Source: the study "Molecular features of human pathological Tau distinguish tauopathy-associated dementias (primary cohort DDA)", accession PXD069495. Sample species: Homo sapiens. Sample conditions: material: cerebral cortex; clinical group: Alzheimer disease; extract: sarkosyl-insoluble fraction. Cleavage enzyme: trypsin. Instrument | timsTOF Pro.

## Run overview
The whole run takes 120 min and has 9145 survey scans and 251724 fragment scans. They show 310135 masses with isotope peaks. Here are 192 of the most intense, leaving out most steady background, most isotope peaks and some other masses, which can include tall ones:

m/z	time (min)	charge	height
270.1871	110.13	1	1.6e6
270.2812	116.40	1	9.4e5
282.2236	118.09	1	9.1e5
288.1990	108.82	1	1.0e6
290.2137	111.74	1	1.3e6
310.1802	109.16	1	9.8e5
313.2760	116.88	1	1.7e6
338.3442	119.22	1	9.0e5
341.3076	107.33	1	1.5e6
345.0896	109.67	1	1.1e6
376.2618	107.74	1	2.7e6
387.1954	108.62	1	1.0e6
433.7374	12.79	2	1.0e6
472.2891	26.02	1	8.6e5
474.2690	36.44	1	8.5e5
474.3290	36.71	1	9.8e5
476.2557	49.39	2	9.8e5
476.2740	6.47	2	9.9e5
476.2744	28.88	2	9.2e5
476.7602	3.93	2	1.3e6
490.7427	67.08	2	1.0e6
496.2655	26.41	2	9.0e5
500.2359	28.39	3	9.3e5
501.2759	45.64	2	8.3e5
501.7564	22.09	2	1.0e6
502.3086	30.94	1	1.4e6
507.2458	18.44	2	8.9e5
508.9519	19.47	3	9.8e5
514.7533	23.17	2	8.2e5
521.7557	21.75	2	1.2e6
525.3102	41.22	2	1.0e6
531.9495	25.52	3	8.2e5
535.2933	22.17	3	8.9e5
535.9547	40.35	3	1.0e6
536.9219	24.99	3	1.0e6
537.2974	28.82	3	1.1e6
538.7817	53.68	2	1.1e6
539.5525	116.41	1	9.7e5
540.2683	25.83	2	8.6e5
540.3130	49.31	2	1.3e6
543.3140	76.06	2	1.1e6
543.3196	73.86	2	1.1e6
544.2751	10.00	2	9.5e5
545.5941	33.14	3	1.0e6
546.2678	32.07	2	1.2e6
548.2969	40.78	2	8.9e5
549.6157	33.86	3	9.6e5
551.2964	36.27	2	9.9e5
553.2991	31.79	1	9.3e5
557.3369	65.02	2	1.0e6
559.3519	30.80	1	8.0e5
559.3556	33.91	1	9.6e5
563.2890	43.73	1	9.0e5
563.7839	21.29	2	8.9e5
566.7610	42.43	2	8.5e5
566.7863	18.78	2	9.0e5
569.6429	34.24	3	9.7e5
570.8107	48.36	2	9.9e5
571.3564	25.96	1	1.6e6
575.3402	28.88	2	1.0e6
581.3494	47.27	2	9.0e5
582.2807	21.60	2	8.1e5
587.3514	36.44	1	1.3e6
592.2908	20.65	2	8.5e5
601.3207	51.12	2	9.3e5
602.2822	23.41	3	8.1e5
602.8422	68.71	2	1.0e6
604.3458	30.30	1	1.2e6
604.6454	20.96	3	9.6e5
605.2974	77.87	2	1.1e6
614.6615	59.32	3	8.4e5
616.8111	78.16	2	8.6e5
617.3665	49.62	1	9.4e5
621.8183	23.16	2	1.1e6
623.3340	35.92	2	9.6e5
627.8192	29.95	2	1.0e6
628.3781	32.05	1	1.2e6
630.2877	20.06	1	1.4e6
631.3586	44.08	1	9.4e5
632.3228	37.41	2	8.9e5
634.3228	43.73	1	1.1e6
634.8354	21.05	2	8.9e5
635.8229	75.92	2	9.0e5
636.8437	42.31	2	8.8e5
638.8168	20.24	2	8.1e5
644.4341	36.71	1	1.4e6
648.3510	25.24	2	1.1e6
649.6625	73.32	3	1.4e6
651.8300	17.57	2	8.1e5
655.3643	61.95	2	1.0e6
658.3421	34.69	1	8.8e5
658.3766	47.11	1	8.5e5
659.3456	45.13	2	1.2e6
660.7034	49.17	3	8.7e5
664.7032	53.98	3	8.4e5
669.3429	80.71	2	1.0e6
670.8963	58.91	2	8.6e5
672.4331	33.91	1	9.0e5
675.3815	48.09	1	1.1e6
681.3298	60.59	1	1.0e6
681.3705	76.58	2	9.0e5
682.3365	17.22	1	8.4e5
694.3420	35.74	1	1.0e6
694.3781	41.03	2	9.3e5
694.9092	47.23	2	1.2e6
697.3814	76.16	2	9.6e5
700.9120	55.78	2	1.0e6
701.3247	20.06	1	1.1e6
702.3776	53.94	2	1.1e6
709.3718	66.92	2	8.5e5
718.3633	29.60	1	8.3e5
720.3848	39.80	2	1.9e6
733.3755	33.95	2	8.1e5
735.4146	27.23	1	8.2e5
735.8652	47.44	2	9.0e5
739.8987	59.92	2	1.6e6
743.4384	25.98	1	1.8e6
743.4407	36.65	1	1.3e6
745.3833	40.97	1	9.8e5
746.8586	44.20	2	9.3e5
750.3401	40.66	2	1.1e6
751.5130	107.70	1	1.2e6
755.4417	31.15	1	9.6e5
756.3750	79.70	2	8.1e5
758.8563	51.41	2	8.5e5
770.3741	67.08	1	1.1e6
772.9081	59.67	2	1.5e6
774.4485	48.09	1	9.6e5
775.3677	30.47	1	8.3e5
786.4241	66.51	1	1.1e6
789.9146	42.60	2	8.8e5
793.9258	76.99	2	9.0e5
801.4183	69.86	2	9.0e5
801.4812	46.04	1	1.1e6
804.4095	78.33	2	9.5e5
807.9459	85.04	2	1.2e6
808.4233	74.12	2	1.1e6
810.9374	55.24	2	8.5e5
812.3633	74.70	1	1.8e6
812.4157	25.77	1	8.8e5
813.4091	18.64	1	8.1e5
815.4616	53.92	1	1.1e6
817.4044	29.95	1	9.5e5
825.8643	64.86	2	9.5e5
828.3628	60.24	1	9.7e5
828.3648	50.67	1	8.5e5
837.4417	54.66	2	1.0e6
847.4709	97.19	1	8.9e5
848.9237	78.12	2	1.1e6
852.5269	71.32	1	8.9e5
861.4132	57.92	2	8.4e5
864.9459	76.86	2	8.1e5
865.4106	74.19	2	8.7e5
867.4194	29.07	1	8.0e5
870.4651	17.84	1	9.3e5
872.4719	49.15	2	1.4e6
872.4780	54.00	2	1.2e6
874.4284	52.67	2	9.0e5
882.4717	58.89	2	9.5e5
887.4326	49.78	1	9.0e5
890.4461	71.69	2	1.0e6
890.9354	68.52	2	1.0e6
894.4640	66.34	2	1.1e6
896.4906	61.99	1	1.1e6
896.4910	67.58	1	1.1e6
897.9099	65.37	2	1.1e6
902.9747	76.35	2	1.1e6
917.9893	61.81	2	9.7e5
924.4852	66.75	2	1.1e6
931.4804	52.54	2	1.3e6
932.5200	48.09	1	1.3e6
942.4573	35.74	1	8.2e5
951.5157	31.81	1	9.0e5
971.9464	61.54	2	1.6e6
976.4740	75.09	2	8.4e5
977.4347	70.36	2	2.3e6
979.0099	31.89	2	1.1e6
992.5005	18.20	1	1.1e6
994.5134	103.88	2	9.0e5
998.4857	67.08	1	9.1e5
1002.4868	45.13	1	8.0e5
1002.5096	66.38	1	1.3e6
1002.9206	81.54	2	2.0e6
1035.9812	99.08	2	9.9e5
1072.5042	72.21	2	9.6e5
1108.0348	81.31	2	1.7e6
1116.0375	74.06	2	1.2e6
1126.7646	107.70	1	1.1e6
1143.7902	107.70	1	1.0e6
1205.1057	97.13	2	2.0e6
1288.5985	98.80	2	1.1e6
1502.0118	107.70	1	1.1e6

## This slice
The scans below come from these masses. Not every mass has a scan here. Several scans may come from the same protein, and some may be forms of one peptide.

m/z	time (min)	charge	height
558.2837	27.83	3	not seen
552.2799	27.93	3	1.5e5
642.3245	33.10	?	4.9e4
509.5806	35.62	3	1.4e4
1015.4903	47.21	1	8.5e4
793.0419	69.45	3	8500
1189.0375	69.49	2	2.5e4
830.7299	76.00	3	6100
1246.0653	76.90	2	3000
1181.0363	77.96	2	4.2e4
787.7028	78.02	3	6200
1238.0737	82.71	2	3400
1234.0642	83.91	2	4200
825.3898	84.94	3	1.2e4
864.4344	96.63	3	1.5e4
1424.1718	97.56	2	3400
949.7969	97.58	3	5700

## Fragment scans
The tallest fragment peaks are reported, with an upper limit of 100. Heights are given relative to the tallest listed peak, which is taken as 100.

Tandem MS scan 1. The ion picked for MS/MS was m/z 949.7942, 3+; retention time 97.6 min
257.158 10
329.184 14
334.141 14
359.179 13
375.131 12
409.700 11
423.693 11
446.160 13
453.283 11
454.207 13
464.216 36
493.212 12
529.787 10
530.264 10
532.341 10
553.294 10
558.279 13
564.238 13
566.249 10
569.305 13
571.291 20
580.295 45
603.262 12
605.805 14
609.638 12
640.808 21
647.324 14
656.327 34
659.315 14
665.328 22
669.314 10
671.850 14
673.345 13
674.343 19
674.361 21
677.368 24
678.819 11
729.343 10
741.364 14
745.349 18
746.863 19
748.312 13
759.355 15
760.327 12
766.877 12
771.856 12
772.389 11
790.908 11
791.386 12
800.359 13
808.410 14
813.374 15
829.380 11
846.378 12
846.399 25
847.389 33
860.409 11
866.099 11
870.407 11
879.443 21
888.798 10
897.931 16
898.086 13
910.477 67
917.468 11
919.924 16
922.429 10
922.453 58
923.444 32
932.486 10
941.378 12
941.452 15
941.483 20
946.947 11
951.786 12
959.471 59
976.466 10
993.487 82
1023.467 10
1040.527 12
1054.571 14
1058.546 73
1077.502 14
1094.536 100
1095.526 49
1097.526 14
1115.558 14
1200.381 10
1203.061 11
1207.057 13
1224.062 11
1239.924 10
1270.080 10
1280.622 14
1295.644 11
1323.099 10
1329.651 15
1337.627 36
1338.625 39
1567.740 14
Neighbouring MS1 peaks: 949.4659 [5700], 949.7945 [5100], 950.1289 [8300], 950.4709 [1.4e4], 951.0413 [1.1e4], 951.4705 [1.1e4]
What each peak is: no ion series assigned
Candidate peptides: no peptide assigned

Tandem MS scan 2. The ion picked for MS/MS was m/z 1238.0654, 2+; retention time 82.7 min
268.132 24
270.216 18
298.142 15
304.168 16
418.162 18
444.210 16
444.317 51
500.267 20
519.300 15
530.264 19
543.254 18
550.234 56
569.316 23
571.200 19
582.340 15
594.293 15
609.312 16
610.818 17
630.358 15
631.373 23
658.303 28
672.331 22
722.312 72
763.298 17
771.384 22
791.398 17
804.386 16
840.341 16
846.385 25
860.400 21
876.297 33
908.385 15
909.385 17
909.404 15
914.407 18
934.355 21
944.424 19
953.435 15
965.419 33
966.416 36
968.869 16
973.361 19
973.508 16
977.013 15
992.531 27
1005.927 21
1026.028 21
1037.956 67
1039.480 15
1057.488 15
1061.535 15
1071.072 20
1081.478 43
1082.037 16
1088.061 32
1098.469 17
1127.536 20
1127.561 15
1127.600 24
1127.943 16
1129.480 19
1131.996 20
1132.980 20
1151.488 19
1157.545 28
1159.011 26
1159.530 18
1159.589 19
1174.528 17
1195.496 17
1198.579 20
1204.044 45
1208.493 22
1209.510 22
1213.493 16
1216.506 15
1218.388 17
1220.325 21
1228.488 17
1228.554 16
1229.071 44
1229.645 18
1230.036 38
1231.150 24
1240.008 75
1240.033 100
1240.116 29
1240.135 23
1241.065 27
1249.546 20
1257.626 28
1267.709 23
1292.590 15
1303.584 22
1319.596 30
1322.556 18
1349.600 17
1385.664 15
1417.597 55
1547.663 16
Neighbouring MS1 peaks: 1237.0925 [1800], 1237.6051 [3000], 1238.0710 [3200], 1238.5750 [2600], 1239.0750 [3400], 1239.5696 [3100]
What each peak is: 550.234 y4, 722.312 y6 +TA, 908.385 y7 +W, 965.419 y8 +G, 1417.597 y12, 1037.956 y17²⁺, 1081.478 y18²⁺ +S, 1131.996 y19²⁺ +T, 672.331 b6, 846.385 b7 +C[Propionamide], 1159.589 b10 +IVT, 1229.071 parent-H2O²⁺, 909.385 y7 13C, 966.416 y8 13C
Candidate peptides:
  LVTSPC[Propionamide]C[Propionamide]IVTSTYGWTAN[Deamidated]MER, 90%
Protein: Heat shock protein HSP 90-alpha (HSP90AA1, P07900)

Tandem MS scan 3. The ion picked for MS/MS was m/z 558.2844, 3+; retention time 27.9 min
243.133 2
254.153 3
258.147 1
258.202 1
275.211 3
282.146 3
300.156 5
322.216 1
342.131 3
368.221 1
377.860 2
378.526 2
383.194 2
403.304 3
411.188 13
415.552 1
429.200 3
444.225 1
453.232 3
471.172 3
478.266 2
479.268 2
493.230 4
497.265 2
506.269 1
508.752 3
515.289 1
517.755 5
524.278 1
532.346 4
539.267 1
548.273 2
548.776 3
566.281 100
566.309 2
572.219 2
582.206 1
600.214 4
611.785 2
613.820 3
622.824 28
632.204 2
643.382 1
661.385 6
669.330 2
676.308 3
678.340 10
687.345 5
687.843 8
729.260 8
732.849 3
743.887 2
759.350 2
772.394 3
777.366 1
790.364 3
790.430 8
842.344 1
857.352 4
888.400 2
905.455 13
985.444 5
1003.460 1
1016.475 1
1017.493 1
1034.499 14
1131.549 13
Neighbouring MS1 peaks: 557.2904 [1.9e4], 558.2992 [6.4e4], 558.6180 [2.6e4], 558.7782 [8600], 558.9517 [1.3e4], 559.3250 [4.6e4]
What each peak is: 275.211 y2 +KK, 403.304 y3 +K, 532.346 y4 +E, 661.385 y5 +E, 790.430 y6 +E, 905.455 y7 +D, 453.232 y7²⁺, 1034.499 y8 +E, 517.755 y8²⁺, 1131.549 y9 +P, 566.281 y9²⁺, 622.824 y10²⁺ +L, 687.345 y11²⁺ +E, 743.887 y12²⁺ +L, 772.394 y13²⁺ +G, 300.156 b3 +EGL, 429.200 b4 +E, 643.382 y5-H2O, 444.225 y7-H2O²⁺, 508.752 y8-H2O²⁺, 613.820 y10-H2O²⁺, 678.340 y11-H2O²⁺, 282.146 b3-H2O, 411.188 b4-H2O, 524.278 b5-H2O, 243.133 LE internal, 258.147 EK internal, 342.131 PED internal, 471.172 PEDE internal, 600.214 PEDEE internal, 729.260 PEDEEE internal, 687.843 y11²⁺ 13C
Candidate peptides:
  EGLELPEDEEEKKK, 99%
Protein: Heat shock protein HSP 90-alpha (HSP90AA1, P07900) (or a close relative)

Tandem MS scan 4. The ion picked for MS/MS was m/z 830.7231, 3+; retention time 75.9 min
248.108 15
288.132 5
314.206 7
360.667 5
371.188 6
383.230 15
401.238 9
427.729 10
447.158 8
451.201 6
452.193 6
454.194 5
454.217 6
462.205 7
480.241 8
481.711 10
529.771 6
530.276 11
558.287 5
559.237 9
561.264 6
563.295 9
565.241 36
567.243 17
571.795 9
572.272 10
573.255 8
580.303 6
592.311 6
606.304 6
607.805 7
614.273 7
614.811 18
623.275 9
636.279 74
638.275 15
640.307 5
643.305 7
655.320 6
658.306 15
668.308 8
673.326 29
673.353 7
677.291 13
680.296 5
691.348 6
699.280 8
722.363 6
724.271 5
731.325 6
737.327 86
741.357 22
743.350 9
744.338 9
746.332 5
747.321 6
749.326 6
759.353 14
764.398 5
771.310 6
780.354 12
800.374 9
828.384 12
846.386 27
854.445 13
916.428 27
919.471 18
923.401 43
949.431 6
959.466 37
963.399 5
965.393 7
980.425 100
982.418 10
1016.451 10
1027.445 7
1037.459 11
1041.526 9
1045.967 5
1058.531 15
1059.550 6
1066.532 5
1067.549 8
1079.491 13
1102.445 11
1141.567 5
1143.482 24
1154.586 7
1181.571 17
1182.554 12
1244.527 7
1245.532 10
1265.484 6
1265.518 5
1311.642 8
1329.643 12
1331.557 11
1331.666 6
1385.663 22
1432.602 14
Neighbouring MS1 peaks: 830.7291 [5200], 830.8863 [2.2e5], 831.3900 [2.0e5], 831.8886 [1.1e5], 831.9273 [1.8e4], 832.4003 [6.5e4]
Compared with scan 2, the neutral mass is about 15.03 Da heavier. Shared peaks include scan 2's b7. Shifted by that mass: that scan's y6 to 737.327, y7 to 923.401, y12 to 1432.602.
What each peak is: 451.201 y3 +M[Oxidation]ER, 565.241 y4 +N, 636.279 y5 +A, 737.327 y6 +T, 923.401 y7 +W, 462.205 y7²⁺, 980.425 y8 +G, 1143.482 y9 +Y, 1244.527 y10 +T, 1331.557 y11 +S, 1432.602 y12 +T, 314.206 b3 +LVT, 401.238 b4 +S, 846.386 b7 +PC[Propionamide]C[Propionamide], 959.466 b8 +I, 1058.531 b9 +V, 673.326 y6-CH4SO, 916.428 y8-CH4SO, 963.399 y8-NH3, 481.711 y8-H2O²⁺, 1079.491 y9-CH4SO, 383.230 b4-H2O, 828.384 b7-H2O, 1141.567 b10-H2O, 1329.643 b12-H2O, 288.132 WT internal, 559.237 PC[Propionamide]C[Propionamide]I internal, 658.306 PC[Propionamide]C[Propionamide]IV internal, 759.353 PC[Propionamide]C[Propionamide]IVT internal, 1245.532 y10 13C
Candidate peptides:
  LVTSPC[Propionamide]C[Propionamide]IVTSTYGWTANM[Oxidation]ER, 99%
Protein: Heat shock protein HSP 90-alpha (HSP90AA1, P07900)
Likely interfering peptide: TC[Propionamide]GFDFTGAVEDISK [z=2] - 919.471 y9, 1066.532 y10, 1181.571 y11, 1385.663 y13

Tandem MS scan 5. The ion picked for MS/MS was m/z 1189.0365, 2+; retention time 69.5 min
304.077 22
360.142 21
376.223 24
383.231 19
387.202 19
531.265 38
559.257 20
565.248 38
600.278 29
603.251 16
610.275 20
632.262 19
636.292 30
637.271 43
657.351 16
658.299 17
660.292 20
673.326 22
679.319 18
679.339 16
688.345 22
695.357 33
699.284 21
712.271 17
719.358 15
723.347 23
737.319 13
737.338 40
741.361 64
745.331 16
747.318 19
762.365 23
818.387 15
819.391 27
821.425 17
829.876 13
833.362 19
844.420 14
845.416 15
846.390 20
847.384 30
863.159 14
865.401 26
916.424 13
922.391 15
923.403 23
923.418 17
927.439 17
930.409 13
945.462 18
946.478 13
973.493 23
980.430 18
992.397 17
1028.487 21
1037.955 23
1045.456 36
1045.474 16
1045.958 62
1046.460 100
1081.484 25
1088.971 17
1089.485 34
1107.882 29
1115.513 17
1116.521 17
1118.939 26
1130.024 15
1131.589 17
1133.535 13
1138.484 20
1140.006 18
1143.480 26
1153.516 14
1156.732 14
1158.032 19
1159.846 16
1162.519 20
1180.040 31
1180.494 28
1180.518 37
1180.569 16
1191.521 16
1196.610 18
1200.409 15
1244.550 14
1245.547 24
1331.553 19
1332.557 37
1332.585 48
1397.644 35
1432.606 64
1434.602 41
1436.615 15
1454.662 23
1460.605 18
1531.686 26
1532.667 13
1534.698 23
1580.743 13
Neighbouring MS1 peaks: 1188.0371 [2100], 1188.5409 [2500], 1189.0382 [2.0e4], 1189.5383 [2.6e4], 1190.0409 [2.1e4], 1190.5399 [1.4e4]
Relative to scan 4, the neutral mass is about 113.09 Da lighter. Recurring here: that scan's y4, y6, y7, y8, y9, y10, y11 and y12. Shifted by that mass: that scan's b8 to 846.390 (b7 here), b9 to 945.462 (b8 here).
What each peak is: 565.248 y4, 737.319 y6 +TA, 923.403 y7 +W, 980.430 y8 +G, 1143.480 y9 +Y, 1244.550 y10 +T, 1331.553 y11 +S, 1432.606 y12 +T, 1531.686 y13 +V, 1045.456 y17²⁺, 1088.971 y18²⁺ +S, 559.257 b5, 846.390 b7 +C[Propionamide]I, 945.462 b8 +V, 1133.535 b10 +TS, 1397.644 b12 +TY, 1454.662 b13 +G, 387.202 y3-CH4SO, 673.326 y6-CH4SO, 916.424 y8-CH4SO, 927.439 b8-H2O, 1028.487 b9-H2O, 1115.513 b10-H2O, 818.387 a7, 1180.040 parent-H2O²⁺, 1180.518 parent-NH3²⁺, 1045.958 y17²⁺ 13C, 1046.460 y17²⁺ 13C2, 1116.521 b10-H2O 13C
Candidate peptides:
  VTSPC[Propionamide]C[Propionamide]IVTSTYGWTANM[Oxidation]ER, 99%
Protein: Heat shock protein HSP 90-alpha (HSP90AA1, P07900)

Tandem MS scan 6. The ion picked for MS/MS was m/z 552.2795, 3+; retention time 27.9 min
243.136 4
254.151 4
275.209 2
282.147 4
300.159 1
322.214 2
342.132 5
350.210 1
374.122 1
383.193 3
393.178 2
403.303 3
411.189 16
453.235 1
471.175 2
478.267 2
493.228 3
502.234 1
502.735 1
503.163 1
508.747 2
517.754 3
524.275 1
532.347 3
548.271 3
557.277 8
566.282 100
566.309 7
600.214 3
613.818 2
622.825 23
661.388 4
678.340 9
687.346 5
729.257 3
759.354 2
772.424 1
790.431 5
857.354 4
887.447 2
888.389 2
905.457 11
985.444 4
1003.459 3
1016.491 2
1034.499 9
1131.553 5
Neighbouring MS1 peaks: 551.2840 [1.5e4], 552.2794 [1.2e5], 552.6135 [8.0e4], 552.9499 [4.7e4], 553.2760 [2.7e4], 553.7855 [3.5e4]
Compared with scan 3, the neutral mass is about 18.01 Da lighter. The peaks in common include scan 3's y7, y7²⁺, y8, y8²⁺, y9, y9²⁺, y10²⁺ and y11²⁺. Moved by the same mass: that scan's b3 to 282.147, b4 to 411.189.
What each peak is: 275.209 y2 +KK, 403.303 y3 +K, 532.347 y4 +E, 661.388 y5 +E, 790.431 y6 +E, 905.457 y7 +D, 453.235 y7²⁺, 1034.499 y8 +E, 517.754 y8²⁺, 1131.553 y9 +P, 566.282 y9²⁺, 622.825 y10²⁺ +L, 687.346 y11²⁺ +E, 282.147 b3 +[Glu->pyro-Glu]-EGL, 411.189 b4 +E, 524.275 b5 +L, 772.424 y6-H2O, 887.447 y7-H2O, 1016.491 y8-H2O, 508.747 y8-H2O²⁺, 557.277 y9-H2O²⁺, 613.818 y10-H2O²⁺, 678.340 y11-H2O²⁺, 393.178 b4-H2O, 254.151 a3, 383.193 a4, 243.136 LE internal, 300.159 GLE internal, 342.132 PED internal, 374.122 EDE internal, 471.175 PEDE internal, 503.163 EDEE internal, 600.214 PEDEE internal, 729.257 PEDEEE internal
Candidate peptides:
  [Glu->pyro-Glu]-EGLELPEDEEEKKK, 70%
Protein: Heat shock protein HSP 90-alpha (HSP90AA1, P07900) (or a close relative), if the peptide is right

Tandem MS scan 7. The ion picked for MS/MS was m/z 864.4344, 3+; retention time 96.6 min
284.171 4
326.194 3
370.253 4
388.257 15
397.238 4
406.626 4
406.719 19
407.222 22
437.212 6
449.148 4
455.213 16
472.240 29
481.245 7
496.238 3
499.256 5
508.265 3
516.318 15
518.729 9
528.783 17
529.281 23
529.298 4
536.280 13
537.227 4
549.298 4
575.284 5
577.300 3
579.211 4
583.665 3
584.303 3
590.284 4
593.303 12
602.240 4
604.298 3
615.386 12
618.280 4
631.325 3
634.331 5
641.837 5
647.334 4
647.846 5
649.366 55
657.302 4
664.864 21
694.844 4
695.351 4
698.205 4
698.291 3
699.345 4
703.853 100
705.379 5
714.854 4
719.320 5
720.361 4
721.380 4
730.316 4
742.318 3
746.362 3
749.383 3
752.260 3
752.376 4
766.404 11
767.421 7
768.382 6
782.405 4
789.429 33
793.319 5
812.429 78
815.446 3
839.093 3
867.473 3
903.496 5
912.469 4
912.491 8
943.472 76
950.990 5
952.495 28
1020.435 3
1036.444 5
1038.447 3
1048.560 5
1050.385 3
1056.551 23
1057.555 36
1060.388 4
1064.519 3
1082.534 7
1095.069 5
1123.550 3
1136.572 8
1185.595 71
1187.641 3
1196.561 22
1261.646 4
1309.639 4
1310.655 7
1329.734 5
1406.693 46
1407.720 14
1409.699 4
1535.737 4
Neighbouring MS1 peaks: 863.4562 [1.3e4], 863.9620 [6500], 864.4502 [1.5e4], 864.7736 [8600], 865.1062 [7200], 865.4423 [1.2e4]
What each peak is: 388.257 y3 +QLK, 516.318 y4 +Q, 615.386 y5 +V, 789.429 y6 +C[Propionamide], 952.495 y7 +Y, 1196.561 y9 +DE, 1309.639 y10 +I, 1406.693 y11 +P, 703.853 y11²⁺, 1535.737 y12 +E, 768.382 y12²⁺, 437.212 b4, 536.280 b5 +V, 649.366 b6 +I, 812.429 b7 +Y, 406.719 b7²⁺, 943.472 b8 +M, 472.240 b8²⁺, 1056.551 b9 +I, 528.783 b9²⁺, 1185.595 b10 +E, 593.303 b10²⁺, 641.837 b11²⁺ +P, 1064.519 y8-NH3, 694.844 y11-H2O²⁺, 695.351 y11-NH3²⁺, 584.303 b10-H2O²⁺, 455.213 EPID internal, 618.280 PIDEY internal
Candidate peptides:
  HGLEVIYMIEPIDEYC[Propionamide]VQQLK, 99%
Protein: Heat shock protein HSP 90-alpha (HSP90AA1, P07900)

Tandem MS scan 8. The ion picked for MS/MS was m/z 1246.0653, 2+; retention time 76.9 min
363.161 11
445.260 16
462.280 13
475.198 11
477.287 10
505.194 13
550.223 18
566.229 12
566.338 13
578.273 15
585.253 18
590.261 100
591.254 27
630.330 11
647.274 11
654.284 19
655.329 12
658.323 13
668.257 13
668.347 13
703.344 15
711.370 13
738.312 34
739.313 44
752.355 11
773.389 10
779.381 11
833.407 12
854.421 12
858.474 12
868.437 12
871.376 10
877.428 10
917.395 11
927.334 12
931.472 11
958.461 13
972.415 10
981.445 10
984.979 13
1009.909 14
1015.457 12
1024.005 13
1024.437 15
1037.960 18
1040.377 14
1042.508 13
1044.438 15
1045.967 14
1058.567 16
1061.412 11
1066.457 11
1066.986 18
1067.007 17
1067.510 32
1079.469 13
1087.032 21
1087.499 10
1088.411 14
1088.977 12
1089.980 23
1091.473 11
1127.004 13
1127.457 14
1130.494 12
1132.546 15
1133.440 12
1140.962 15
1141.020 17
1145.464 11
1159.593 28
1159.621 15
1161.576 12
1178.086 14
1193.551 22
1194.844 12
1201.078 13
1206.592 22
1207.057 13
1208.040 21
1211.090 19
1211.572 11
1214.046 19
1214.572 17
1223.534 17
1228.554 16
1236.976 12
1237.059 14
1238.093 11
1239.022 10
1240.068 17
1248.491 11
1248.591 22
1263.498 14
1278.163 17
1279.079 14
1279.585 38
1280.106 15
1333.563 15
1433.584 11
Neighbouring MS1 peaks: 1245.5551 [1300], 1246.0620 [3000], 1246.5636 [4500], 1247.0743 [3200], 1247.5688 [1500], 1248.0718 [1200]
What each peak is: 566.229 y4, 738.312 y6 +TA, 1433.584 y12, 1045.967 y17²⁺, 1159.593 b10, 1127.457 y9-NH3, 1237.059 parent-H2O²⁺
Candidate peptides:
  LVTSPC[Propionamide]C[Propionamide]IVTSTYGWTAN[Deamidated]M[Oxidation]ER, 25%
  LVTSPC[Propionamide]C[Propionamide]IVTSTYGWTANM[Oxidation]ER[Deamidated], 15%
Protein: Heat shock protein HSP 90-alpha (HSP90AA1, P07900), if the peptide is right

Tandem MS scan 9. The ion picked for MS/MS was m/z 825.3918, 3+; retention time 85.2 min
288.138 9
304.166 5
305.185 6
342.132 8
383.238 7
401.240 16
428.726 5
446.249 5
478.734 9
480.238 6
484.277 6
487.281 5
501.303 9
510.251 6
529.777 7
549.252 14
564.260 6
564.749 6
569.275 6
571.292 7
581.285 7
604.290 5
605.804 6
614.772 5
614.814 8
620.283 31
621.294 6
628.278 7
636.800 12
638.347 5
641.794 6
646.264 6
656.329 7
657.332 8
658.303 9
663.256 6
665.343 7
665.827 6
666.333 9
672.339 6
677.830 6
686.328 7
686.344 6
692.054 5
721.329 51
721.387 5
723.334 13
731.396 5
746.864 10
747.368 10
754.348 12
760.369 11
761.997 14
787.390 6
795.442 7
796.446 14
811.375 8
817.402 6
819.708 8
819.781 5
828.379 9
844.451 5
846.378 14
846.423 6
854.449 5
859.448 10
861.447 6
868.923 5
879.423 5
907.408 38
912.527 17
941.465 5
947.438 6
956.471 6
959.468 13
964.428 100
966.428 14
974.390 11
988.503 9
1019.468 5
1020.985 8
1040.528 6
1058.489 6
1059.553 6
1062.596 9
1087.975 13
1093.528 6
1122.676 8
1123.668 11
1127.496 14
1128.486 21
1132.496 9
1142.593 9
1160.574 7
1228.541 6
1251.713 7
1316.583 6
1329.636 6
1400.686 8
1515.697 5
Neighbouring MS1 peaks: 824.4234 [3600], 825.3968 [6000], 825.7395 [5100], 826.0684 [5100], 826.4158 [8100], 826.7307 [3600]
Compared with scan 2, the neutral mass is about 0.96 Da lighter. Recurring here: that scan's b6 and b7. Shifted by that mass: that scan's y7 to 907.408.
What each peak is: 304.166 y2 +ER, 549.252 y4 +NM, 620.283 y5 +A, 721.329 y6 +T, 907.408 y7 +W, 964.428 y8 +G, 1127.496 y9 +Y, 564.260 y9²⁺, 1228.541 y10 +T, 614.772 y10²⁺, 1515.697 y13 +VTS, 401.240 b4, 672.339 b6 +PC[Propionamide], 846.378 b7 +C[Propionamide], 959.468 b8 +I, 828.379 b7-H2O, 941.465 b8-H2O, 1040.528 b9-H2O, 1329.636 b12-H2O, 819.708 parent-NH3³⁺, 658.303 PC[Propionamide]C[Propionamide]IV internal
Candidate peptides:
  LVTSPC[Propionamide]C[Propionamide]IVTSTYGWTANMER, 99%
Protein: Heat shock protein HSP 90-alpha (HSP90AA1, P07900)

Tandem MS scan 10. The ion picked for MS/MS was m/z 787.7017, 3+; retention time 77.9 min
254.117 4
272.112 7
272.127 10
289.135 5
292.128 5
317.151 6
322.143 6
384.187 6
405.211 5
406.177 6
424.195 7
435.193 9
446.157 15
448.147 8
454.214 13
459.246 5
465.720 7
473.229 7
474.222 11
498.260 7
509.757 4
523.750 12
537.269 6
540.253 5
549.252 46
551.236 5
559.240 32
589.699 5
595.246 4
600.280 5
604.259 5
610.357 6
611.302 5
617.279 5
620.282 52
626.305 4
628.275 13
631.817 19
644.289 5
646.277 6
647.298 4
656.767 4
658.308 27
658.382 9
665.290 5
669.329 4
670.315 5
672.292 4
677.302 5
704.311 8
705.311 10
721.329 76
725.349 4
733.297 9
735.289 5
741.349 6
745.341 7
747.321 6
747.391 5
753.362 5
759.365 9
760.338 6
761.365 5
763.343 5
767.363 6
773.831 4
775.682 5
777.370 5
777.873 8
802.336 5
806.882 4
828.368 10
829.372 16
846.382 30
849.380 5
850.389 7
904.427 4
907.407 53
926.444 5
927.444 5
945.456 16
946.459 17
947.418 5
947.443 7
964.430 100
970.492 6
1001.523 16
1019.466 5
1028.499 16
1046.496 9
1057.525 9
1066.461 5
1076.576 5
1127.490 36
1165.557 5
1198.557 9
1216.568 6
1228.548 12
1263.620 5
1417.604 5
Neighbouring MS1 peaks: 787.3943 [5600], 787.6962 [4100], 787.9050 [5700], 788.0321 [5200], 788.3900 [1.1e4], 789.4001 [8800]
Relative to scan 5, this peptide measures about 15.98 Da lighter. Recurring here: scan 5's b7 and b8. Moved by the same mass: scan 5's y6 to 721.329, y7 to 907.407, y9 to 1127.490, y10 to 1228.548.
What each peak is: 549.252 y4, 620.282 y5 +A, 721.329 y6 +T, 907.407 y7 +W, 454.214 y7²⁺, 964.430 y8 +G, 1127.490 y9 +Y, 1228.548 y10 +T, 733.297 b6, 846.382 b7 +I, 945.456 b8 +V, 1046.496 b9 +T, 704.311 y6-NH3, 947.418 y8-NH3, 828.368 b7-H2O, 927.444 b8-H2O, 1028.499 b9-H2O, 1216.568 b11-H2O, 559.240 PC[Propionamide]C[Propionamide]I internal, 658.308 PC[Propionamide]C[Propionamide]IV internal, 946.459 b8 13C
Candidate peptides:
  VTSPC[Propionamide]C[Propionamide]IVTSTYGWTANMER, 99%
Protein: Heat shock protein HSP 90-alpha (HSP90AA1, P07900)

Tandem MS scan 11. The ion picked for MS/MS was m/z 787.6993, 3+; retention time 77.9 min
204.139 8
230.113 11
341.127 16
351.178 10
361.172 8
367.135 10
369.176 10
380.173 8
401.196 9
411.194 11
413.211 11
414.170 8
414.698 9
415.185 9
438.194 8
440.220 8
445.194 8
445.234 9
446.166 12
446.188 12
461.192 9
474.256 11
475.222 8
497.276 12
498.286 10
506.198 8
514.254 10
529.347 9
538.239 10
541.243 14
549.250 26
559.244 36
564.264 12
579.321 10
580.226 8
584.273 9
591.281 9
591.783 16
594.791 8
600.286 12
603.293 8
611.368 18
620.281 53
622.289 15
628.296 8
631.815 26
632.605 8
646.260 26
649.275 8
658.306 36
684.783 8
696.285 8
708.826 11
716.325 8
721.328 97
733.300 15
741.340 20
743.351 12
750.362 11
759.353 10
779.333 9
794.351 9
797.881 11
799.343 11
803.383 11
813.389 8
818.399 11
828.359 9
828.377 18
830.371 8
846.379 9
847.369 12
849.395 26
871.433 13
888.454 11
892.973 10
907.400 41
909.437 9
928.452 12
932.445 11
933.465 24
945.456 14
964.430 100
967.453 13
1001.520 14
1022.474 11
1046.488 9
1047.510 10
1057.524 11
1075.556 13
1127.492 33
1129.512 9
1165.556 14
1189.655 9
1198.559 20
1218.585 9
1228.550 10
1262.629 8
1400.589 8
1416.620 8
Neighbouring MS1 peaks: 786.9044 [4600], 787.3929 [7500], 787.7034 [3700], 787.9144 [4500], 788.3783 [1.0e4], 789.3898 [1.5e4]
Same precursor as scan 10 and at about the same time. The peaks in common include scan 10's b9, y4, y5, y6, y7, y8, y9 and y10.
What each peak is: 549.250 y4, 620.281 y5 +A, 721.328 y6 +T, 361.172 y6²⁺, 907.400 y7 +W, 964.430 y8 +G, 1127.492 y9 +Y, 1228.550 y10 +T, 1416.620 y12 +TS, 708.826 y12²⁺, 559.244 b5, 733.300 b6 +C[Propionamide], 846.379 b7 +I, 945.456 b8 +V, 1046.488 b9 +T, 445.194 y7-H2O²⁺, 649.275 y11-H2O²⁺, 541.243 b5-H2O, 828.377 b7-H2O, 446.166 ANME internal, 658.306 PC[Propionamide]C[Propionamide]IV internal, 759.353 PC[Propionamide]C[Propionamide]IVT internal
Candidate peptides:
  VTSPC[Propionamide]C[Propionamide]IVTSTYGWTANMER, 99%
Protein: Heat shock protein HSP 90-alpha (HSP90AA1, P07900)

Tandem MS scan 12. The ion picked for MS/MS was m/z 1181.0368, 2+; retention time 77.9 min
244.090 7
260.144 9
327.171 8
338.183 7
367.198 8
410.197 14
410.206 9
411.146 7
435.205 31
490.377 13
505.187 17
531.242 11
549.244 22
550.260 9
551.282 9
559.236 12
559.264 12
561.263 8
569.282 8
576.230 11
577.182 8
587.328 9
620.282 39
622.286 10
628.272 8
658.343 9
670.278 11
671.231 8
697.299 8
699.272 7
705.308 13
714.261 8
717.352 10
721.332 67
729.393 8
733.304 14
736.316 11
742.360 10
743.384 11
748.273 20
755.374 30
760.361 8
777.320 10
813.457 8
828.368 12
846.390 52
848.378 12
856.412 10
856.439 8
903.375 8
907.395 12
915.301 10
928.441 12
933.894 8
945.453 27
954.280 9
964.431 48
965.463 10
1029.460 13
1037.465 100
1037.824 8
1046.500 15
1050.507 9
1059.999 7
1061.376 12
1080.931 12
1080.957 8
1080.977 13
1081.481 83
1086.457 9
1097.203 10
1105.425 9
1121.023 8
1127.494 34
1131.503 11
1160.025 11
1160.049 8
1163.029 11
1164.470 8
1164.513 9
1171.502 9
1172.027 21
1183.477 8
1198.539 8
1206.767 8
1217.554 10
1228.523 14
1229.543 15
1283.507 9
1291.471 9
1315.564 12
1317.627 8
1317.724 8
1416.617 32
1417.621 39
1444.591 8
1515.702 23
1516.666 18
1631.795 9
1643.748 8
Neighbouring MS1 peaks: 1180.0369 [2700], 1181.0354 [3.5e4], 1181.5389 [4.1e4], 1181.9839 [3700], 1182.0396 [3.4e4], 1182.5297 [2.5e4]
The same neutral mass as scan 11, in a different charge state and at about the same time. Recurring here: scan 11's y4, y5, y6, y7, y8, y9, y10 and y12.
What each peak is: 435.205 y3 +MER, 549.244 y4 +N, 620.282 y5 +A, 721.332 y6 +T, 907.395 y7 +W, 964.431 y8 +G, 1127.494 y9 +Y, 1228.523 y10 +T, 1315.564 y11 +S, 1416.617 y12 +T, 1515.702 y13 +V, 1037.465 y17²⁺, 1080.977 y18²⁺ +S, 1131.503 y19²⁺ +T, 559.264 b5, 733.304 b6 +C[Propionamide], 846.390 b7 +I, 945.453 b8 +V, 1046.500 b9 +T, 531.242 y4-H2O, 367.198 b4-H2O, 828.368 b7-H2O, 705.308 a6, 1172.027 parent-H2O²⁺, 559.236 PC[Propionamide]C[Propionamide]I internal, 1417.621 y12 13C
Candidate peptides:
  VTSPC[Propionamide]C[Propionamide]IVTSTYGWTANMER, 99%
Protein: Heat shock protein HSP 90-alpha (HSP90AA1, P07900)

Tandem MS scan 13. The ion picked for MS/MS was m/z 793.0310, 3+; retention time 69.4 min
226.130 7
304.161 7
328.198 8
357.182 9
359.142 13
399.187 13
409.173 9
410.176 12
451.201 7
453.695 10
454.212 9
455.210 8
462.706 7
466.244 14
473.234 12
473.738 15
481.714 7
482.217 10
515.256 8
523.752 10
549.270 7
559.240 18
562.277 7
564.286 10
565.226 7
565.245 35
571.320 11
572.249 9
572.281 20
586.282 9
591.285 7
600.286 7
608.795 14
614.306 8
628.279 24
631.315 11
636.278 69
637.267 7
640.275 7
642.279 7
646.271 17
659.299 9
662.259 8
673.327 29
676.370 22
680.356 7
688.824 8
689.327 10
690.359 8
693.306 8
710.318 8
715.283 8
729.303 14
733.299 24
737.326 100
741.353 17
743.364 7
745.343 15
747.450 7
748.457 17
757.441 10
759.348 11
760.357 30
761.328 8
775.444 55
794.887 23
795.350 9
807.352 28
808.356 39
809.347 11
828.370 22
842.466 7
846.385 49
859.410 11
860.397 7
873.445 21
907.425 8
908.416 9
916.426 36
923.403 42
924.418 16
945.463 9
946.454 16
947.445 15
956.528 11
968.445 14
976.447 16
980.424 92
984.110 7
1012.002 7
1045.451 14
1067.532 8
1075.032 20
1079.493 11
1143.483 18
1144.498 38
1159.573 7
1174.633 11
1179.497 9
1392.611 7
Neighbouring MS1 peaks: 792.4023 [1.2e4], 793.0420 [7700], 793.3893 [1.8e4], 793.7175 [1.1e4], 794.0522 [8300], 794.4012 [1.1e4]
Same neutral mass as scan 5, in a different charge state and at about the same time. The peaks in common include that scan's b7, b8, y4, y6, y7, y8, y9 and y17²⁺.
What each peak is: 304.161 y2 +ER, 451.201 y3 +M[Oxidation], 565.245 y4 +N, 636.278 y5 +A, 737.326 y6 +T, 923.403 y7 +W, 980.424 y8 +G, 1143.483 y9 +Y, 572.249 y9²⁺, 1045.451 y17²⁺, 733.299 b6, 846.385 b7 +I, 945.463 b8 +V, 572.281 y5-CH4SO, 673.327 y6-CH4SO, 859.410 y7-CH4SO, 453.695 y7-NH3²⁺, 916.426 y8-CH4SO, 481.714 y8-H2O²⁺, 1079.493 y9-CH4SO, 715.283 b6-H2O, 828.370 b7-H2O, 409.173 STYG internal, 559.240 PC[Propionamide]C[Propionamide]I internal, 759.348 PC[Propionamide]C[Propionamide]IVT internal
Candidate peptides:
  VTSPC[Propionamide]C[Propionamide]IVTSTYGWTANM[Oxidation]ER, 99%
Protein: Heat shock protein HSP 90-alpha (HSP90AA1, P07900)

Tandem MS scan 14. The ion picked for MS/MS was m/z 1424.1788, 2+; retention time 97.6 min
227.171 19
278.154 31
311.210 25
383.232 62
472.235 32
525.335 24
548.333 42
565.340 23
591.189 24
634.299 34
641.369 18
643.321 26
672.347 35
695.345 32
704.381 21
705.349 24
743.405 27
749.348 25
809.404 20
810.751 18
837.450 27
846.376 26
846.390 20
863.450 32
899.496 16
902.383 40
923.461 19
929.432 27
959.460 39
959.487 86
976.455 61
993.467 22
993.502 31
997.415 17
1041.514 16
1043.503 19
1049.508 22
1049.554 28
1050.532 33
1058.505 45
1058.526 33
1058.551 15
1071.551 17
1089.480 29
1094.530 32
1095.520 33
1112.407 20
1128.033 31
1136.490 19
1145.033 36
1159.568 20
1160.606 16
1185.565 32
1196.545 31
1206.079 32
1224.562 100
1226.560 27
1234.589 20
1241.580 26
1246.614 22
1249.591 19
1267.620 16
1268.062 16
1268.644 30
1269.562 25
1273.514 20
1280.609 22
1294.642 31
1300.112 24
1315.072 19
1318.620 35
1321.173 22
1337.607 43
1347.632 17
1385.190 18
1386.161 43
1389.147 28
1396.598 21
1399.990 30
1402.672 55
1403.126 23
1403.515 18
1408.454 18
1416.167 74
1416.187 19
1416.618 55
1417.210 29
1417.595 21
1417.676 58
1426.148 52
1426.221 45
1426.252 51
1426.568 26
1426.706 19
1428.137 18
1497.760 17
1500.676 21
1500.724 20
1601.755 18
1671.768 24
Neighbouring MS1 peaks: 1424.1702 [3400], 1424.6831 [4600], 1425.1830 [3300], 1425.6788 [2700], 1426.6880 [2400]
Relative to scan 2, this peptide measures about 372.23 Da heavier. Recurring here: scan 2's b6, b7 and b10. Shifted by that mass: that scan's y6 to 1094.530 (y9 here), y7 to 1280.609 (y10 here).
What each peak is: 278.154 y2 +MK, 993.502 y8, 1094.530 y9 +T, 1280.609 y10 +W, 1500.676 y12 +YG, 1601.755 y13 +T, 672.347 b6, 846.390 b7 +C[Propionamide], 959.460 b8 +I, 1058.526 b9 +V, 1159.568 b10 +T, 1246.614 b11 +S, 976.455 y8-NH3, 1671.768 y14-NH3, 383.232 b4-H2O
Candidate peptides:
  LVTSPC[Propionamide]C[Propionamide]IVTSTYGWTAN[Deamidated]MERIMK, 70%
  LVTSPC[Propionamide]C[Propionamide]IVTSTYGWTANMER[Deamidated]IMK, 10%
Protein: Heat shock protein HSP 90-alpha (HSP90AA1, P07900), if the peptide is right

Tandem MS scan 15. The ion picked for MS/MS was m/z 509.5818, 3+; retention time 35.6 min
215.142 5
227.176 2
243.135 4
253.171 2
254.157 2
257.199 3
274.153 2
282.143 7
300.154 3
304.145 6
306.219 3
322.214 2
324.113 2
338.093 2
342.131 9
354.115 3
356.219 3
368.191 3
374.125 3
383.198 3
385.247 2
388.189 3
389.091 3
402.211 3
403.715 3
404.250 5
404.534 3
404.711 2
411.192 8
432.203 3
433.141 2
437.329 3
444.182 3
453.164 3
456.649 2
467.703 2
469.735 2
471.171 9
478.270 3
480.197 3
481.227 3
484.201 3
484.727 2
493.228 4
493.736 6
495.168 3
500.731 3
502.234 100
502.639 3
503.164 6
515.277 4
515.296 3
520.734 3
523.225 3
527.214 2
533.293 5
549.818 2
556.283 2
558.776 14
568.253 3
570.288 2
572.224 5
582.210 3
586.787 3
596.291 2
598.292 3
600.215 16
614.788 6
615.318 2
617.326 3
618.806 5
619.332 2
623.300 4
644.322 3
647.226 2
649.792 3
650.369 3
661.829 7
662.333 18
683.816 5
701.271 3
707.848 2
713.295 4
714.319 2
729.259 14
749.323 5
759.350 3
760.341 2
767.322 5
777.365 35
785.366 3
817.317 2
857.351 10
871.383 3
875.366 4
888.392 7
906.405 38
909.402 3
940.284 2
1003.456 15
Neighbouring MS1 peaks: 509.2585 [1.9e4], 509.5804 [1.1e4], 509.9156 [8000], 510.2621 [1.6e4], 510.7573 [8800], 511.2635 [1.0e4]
What each peak is: 404.250 y3 +EKK, 533.293 y4 +E, 662.333 y5 +E, 777.365 y6 +D, 906.405 y7 +E, 1003.456 y8 +P, 502.234 y8²⁺, 558.776 y9²⁺ +L, 623.300 y10²⁺ +E, 282.143 b3 +[Glu->pyro-Glu]-EGL, 411.192 b4 +E, 257.199 y2-H2O, 515.277 y4-H2O, 644.322 y5-H2O, 759.350 y6-H2O, 760.341 y6-NH3, 888.392 y7-H2O, 493.228 y8-H2O²⁺, 614.788 y10-NH3²⁺, 243.135 LE internal, 300.154 GLE internal, 342.131 PED internal, 356.219 LEL internal, 471.171 PEDE internal, 503.164 EDEE internal, 600.215 PEDEE internal, 729.259 PEDEEE internal
Candidate peptides:
  [Glu->pyro-Glu]-EGLELPEDEEEKK, 75%
Protein: Heat shock protein HSP 90-alpha (HSP90AA1, P07900) (or a close relative), if the peptide is right

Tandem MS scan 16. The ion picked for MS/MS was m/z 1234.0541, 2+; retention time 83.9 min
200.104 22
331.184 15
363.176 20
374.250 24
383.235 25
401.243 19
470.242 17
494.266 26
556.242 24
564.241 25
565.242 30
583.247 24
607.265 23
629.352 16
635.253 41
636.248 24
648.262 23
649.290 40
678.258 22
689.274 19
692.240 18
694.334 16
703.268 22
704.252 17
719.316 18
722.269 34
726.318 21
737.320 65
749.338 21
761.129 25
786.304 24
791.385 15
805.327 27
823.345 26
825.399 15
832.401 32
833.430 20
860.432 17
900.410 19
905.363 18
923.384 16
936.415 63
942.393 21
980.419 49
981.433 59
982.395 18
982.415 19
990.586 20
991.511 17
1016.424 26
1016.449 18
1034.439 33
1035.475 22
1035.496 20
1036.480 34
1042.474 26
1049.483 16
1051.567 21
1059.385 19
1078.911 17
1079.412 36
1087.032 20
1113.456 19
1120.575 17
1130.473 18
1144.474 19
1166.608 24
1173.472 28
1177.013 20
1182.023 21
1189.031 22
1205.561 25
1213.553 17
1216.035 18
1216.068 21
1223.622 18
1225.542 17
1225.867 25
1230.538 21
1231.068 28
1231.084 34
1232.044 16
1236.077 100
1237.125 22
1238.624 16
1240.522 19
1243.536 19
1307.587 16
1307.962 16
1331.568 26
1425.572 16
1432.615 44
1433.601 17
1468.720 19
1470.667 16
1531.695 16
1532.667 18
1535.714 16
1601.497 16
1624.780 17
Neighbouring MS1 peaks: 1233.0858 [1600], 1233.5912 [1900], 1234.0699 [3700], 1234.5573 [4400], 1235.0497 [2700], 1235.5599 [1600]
What each peak is: 565.242 y4, 737.320 y6 +TA, 980.419 y8 +GW, 1331.568 y11 +STY, 1432.615 y12 +T, 1531.695 y13 +V, 401.243 b4, 649.290 b6 +PC[Trioxidation], 823.345 b7 +C[Propionamide], 936.415 b8 +I, 1035.475 b9 +V, 719.316 y6-H2O, 383.235 b4-H2O, 805.327 b7-H2O, 1205.561 b11-H2O, 1225.542 parent-NH3²⁺, 635.253 PC[Trioxidation]C[Propionamide]IV internal
Candidate peptides:
  LVTSPC[Trioxidation]C[Propionamide]IVTSTYGWTANM[Oxidation]ER, 40%
Protein: Heat shock protein HSP 90-alpha (HSP90AA1, P07900), if the peptide is right

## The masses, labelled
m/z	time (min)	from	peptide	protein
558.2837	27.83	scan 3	EGLELPEDEEEKKK	HSP90AA1 (or a close relative)
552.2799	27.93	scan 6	[Glu->pyro-Glu]-EGLELPEDEEEKKK (uncertain)	HSP90AA1 (or a close relative), if the peptide is right
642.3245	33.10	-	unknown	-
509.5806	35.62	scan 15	[Glu->pyro-Glu]-EGLELPEDEEEKK (uncertain)	HSP90AA1 (or a close relative), if the peptide is right
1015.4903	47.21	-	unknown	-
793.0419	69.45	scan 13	VTSPC[Propionamide]C[Propionamide]IVTSTYGWTANM[Oxidation]ER	HSP90AA1
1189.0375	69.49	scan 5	VTSPC[Propionamide]C[Propionamide]IVTSTYGWTANM[Oxidation]ER	HSP90AA1
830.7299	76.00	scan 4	LVTSPC[Propionamide]C[Propionamide]IVTSTYGWTANM[Oxidation]ER	HSP90AA1
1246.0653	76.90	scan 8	LVTSPC[Propionamide]C[Propionamide]IVTSTYGWTAN[Deamidated]M[Oxidation]ER (only a guess)	HSP90AA1, if the peptide is right
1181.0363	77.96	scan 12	VTSPC[Propionamide]C[Propionamide]IVTSTYGWTANMER	HSP90AA1
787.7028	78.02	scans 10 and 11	VTSPC[Propionamide]C[Propionamide]IVTSTYGWTANMER	HSP90AA1
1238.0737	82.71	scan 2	LVTSPC[Propionamide]C[Propionamide]IVTSTYGWTAN[Deamidated]MER	HSP90AA1
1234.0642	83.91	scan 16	LVTSPC[Trioxidation]C[Propionamide]IVTSTYGWTANM[Oxidation]ER (only a guess)	HSP90AA1, if the peptide is right
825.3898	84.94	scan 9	LVTSPC[Propionamide]C[Propionamide]IVTSTYGWTANMER	HSP90AA1
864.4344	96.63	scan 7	HGLEVIYMIEPIDEYC[Propionamide]VQQLK	HSP90AA1
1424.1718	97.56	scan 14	LVTSPC[Propionamide]C[Propionamide]IVTSTYGWTAN[Deamidated]MERIMK (uncertain)	HSP90AA1, if the peptide is right
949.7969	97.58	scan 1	unknown	-

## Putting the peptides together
- Scans 2, 3, 4, 5, 7, 9, 10, 11, 12 and 13: 4 peptides of Heat shock protein HSP 90-alpha (HSP90AA1, P07900). These scans cover residues 514-534, 547-560 and 592-612 of its 732 residues. 1 of the peptides could also come from a close relative. Scans 6, 8, 14, 15 and 16 may belong here too.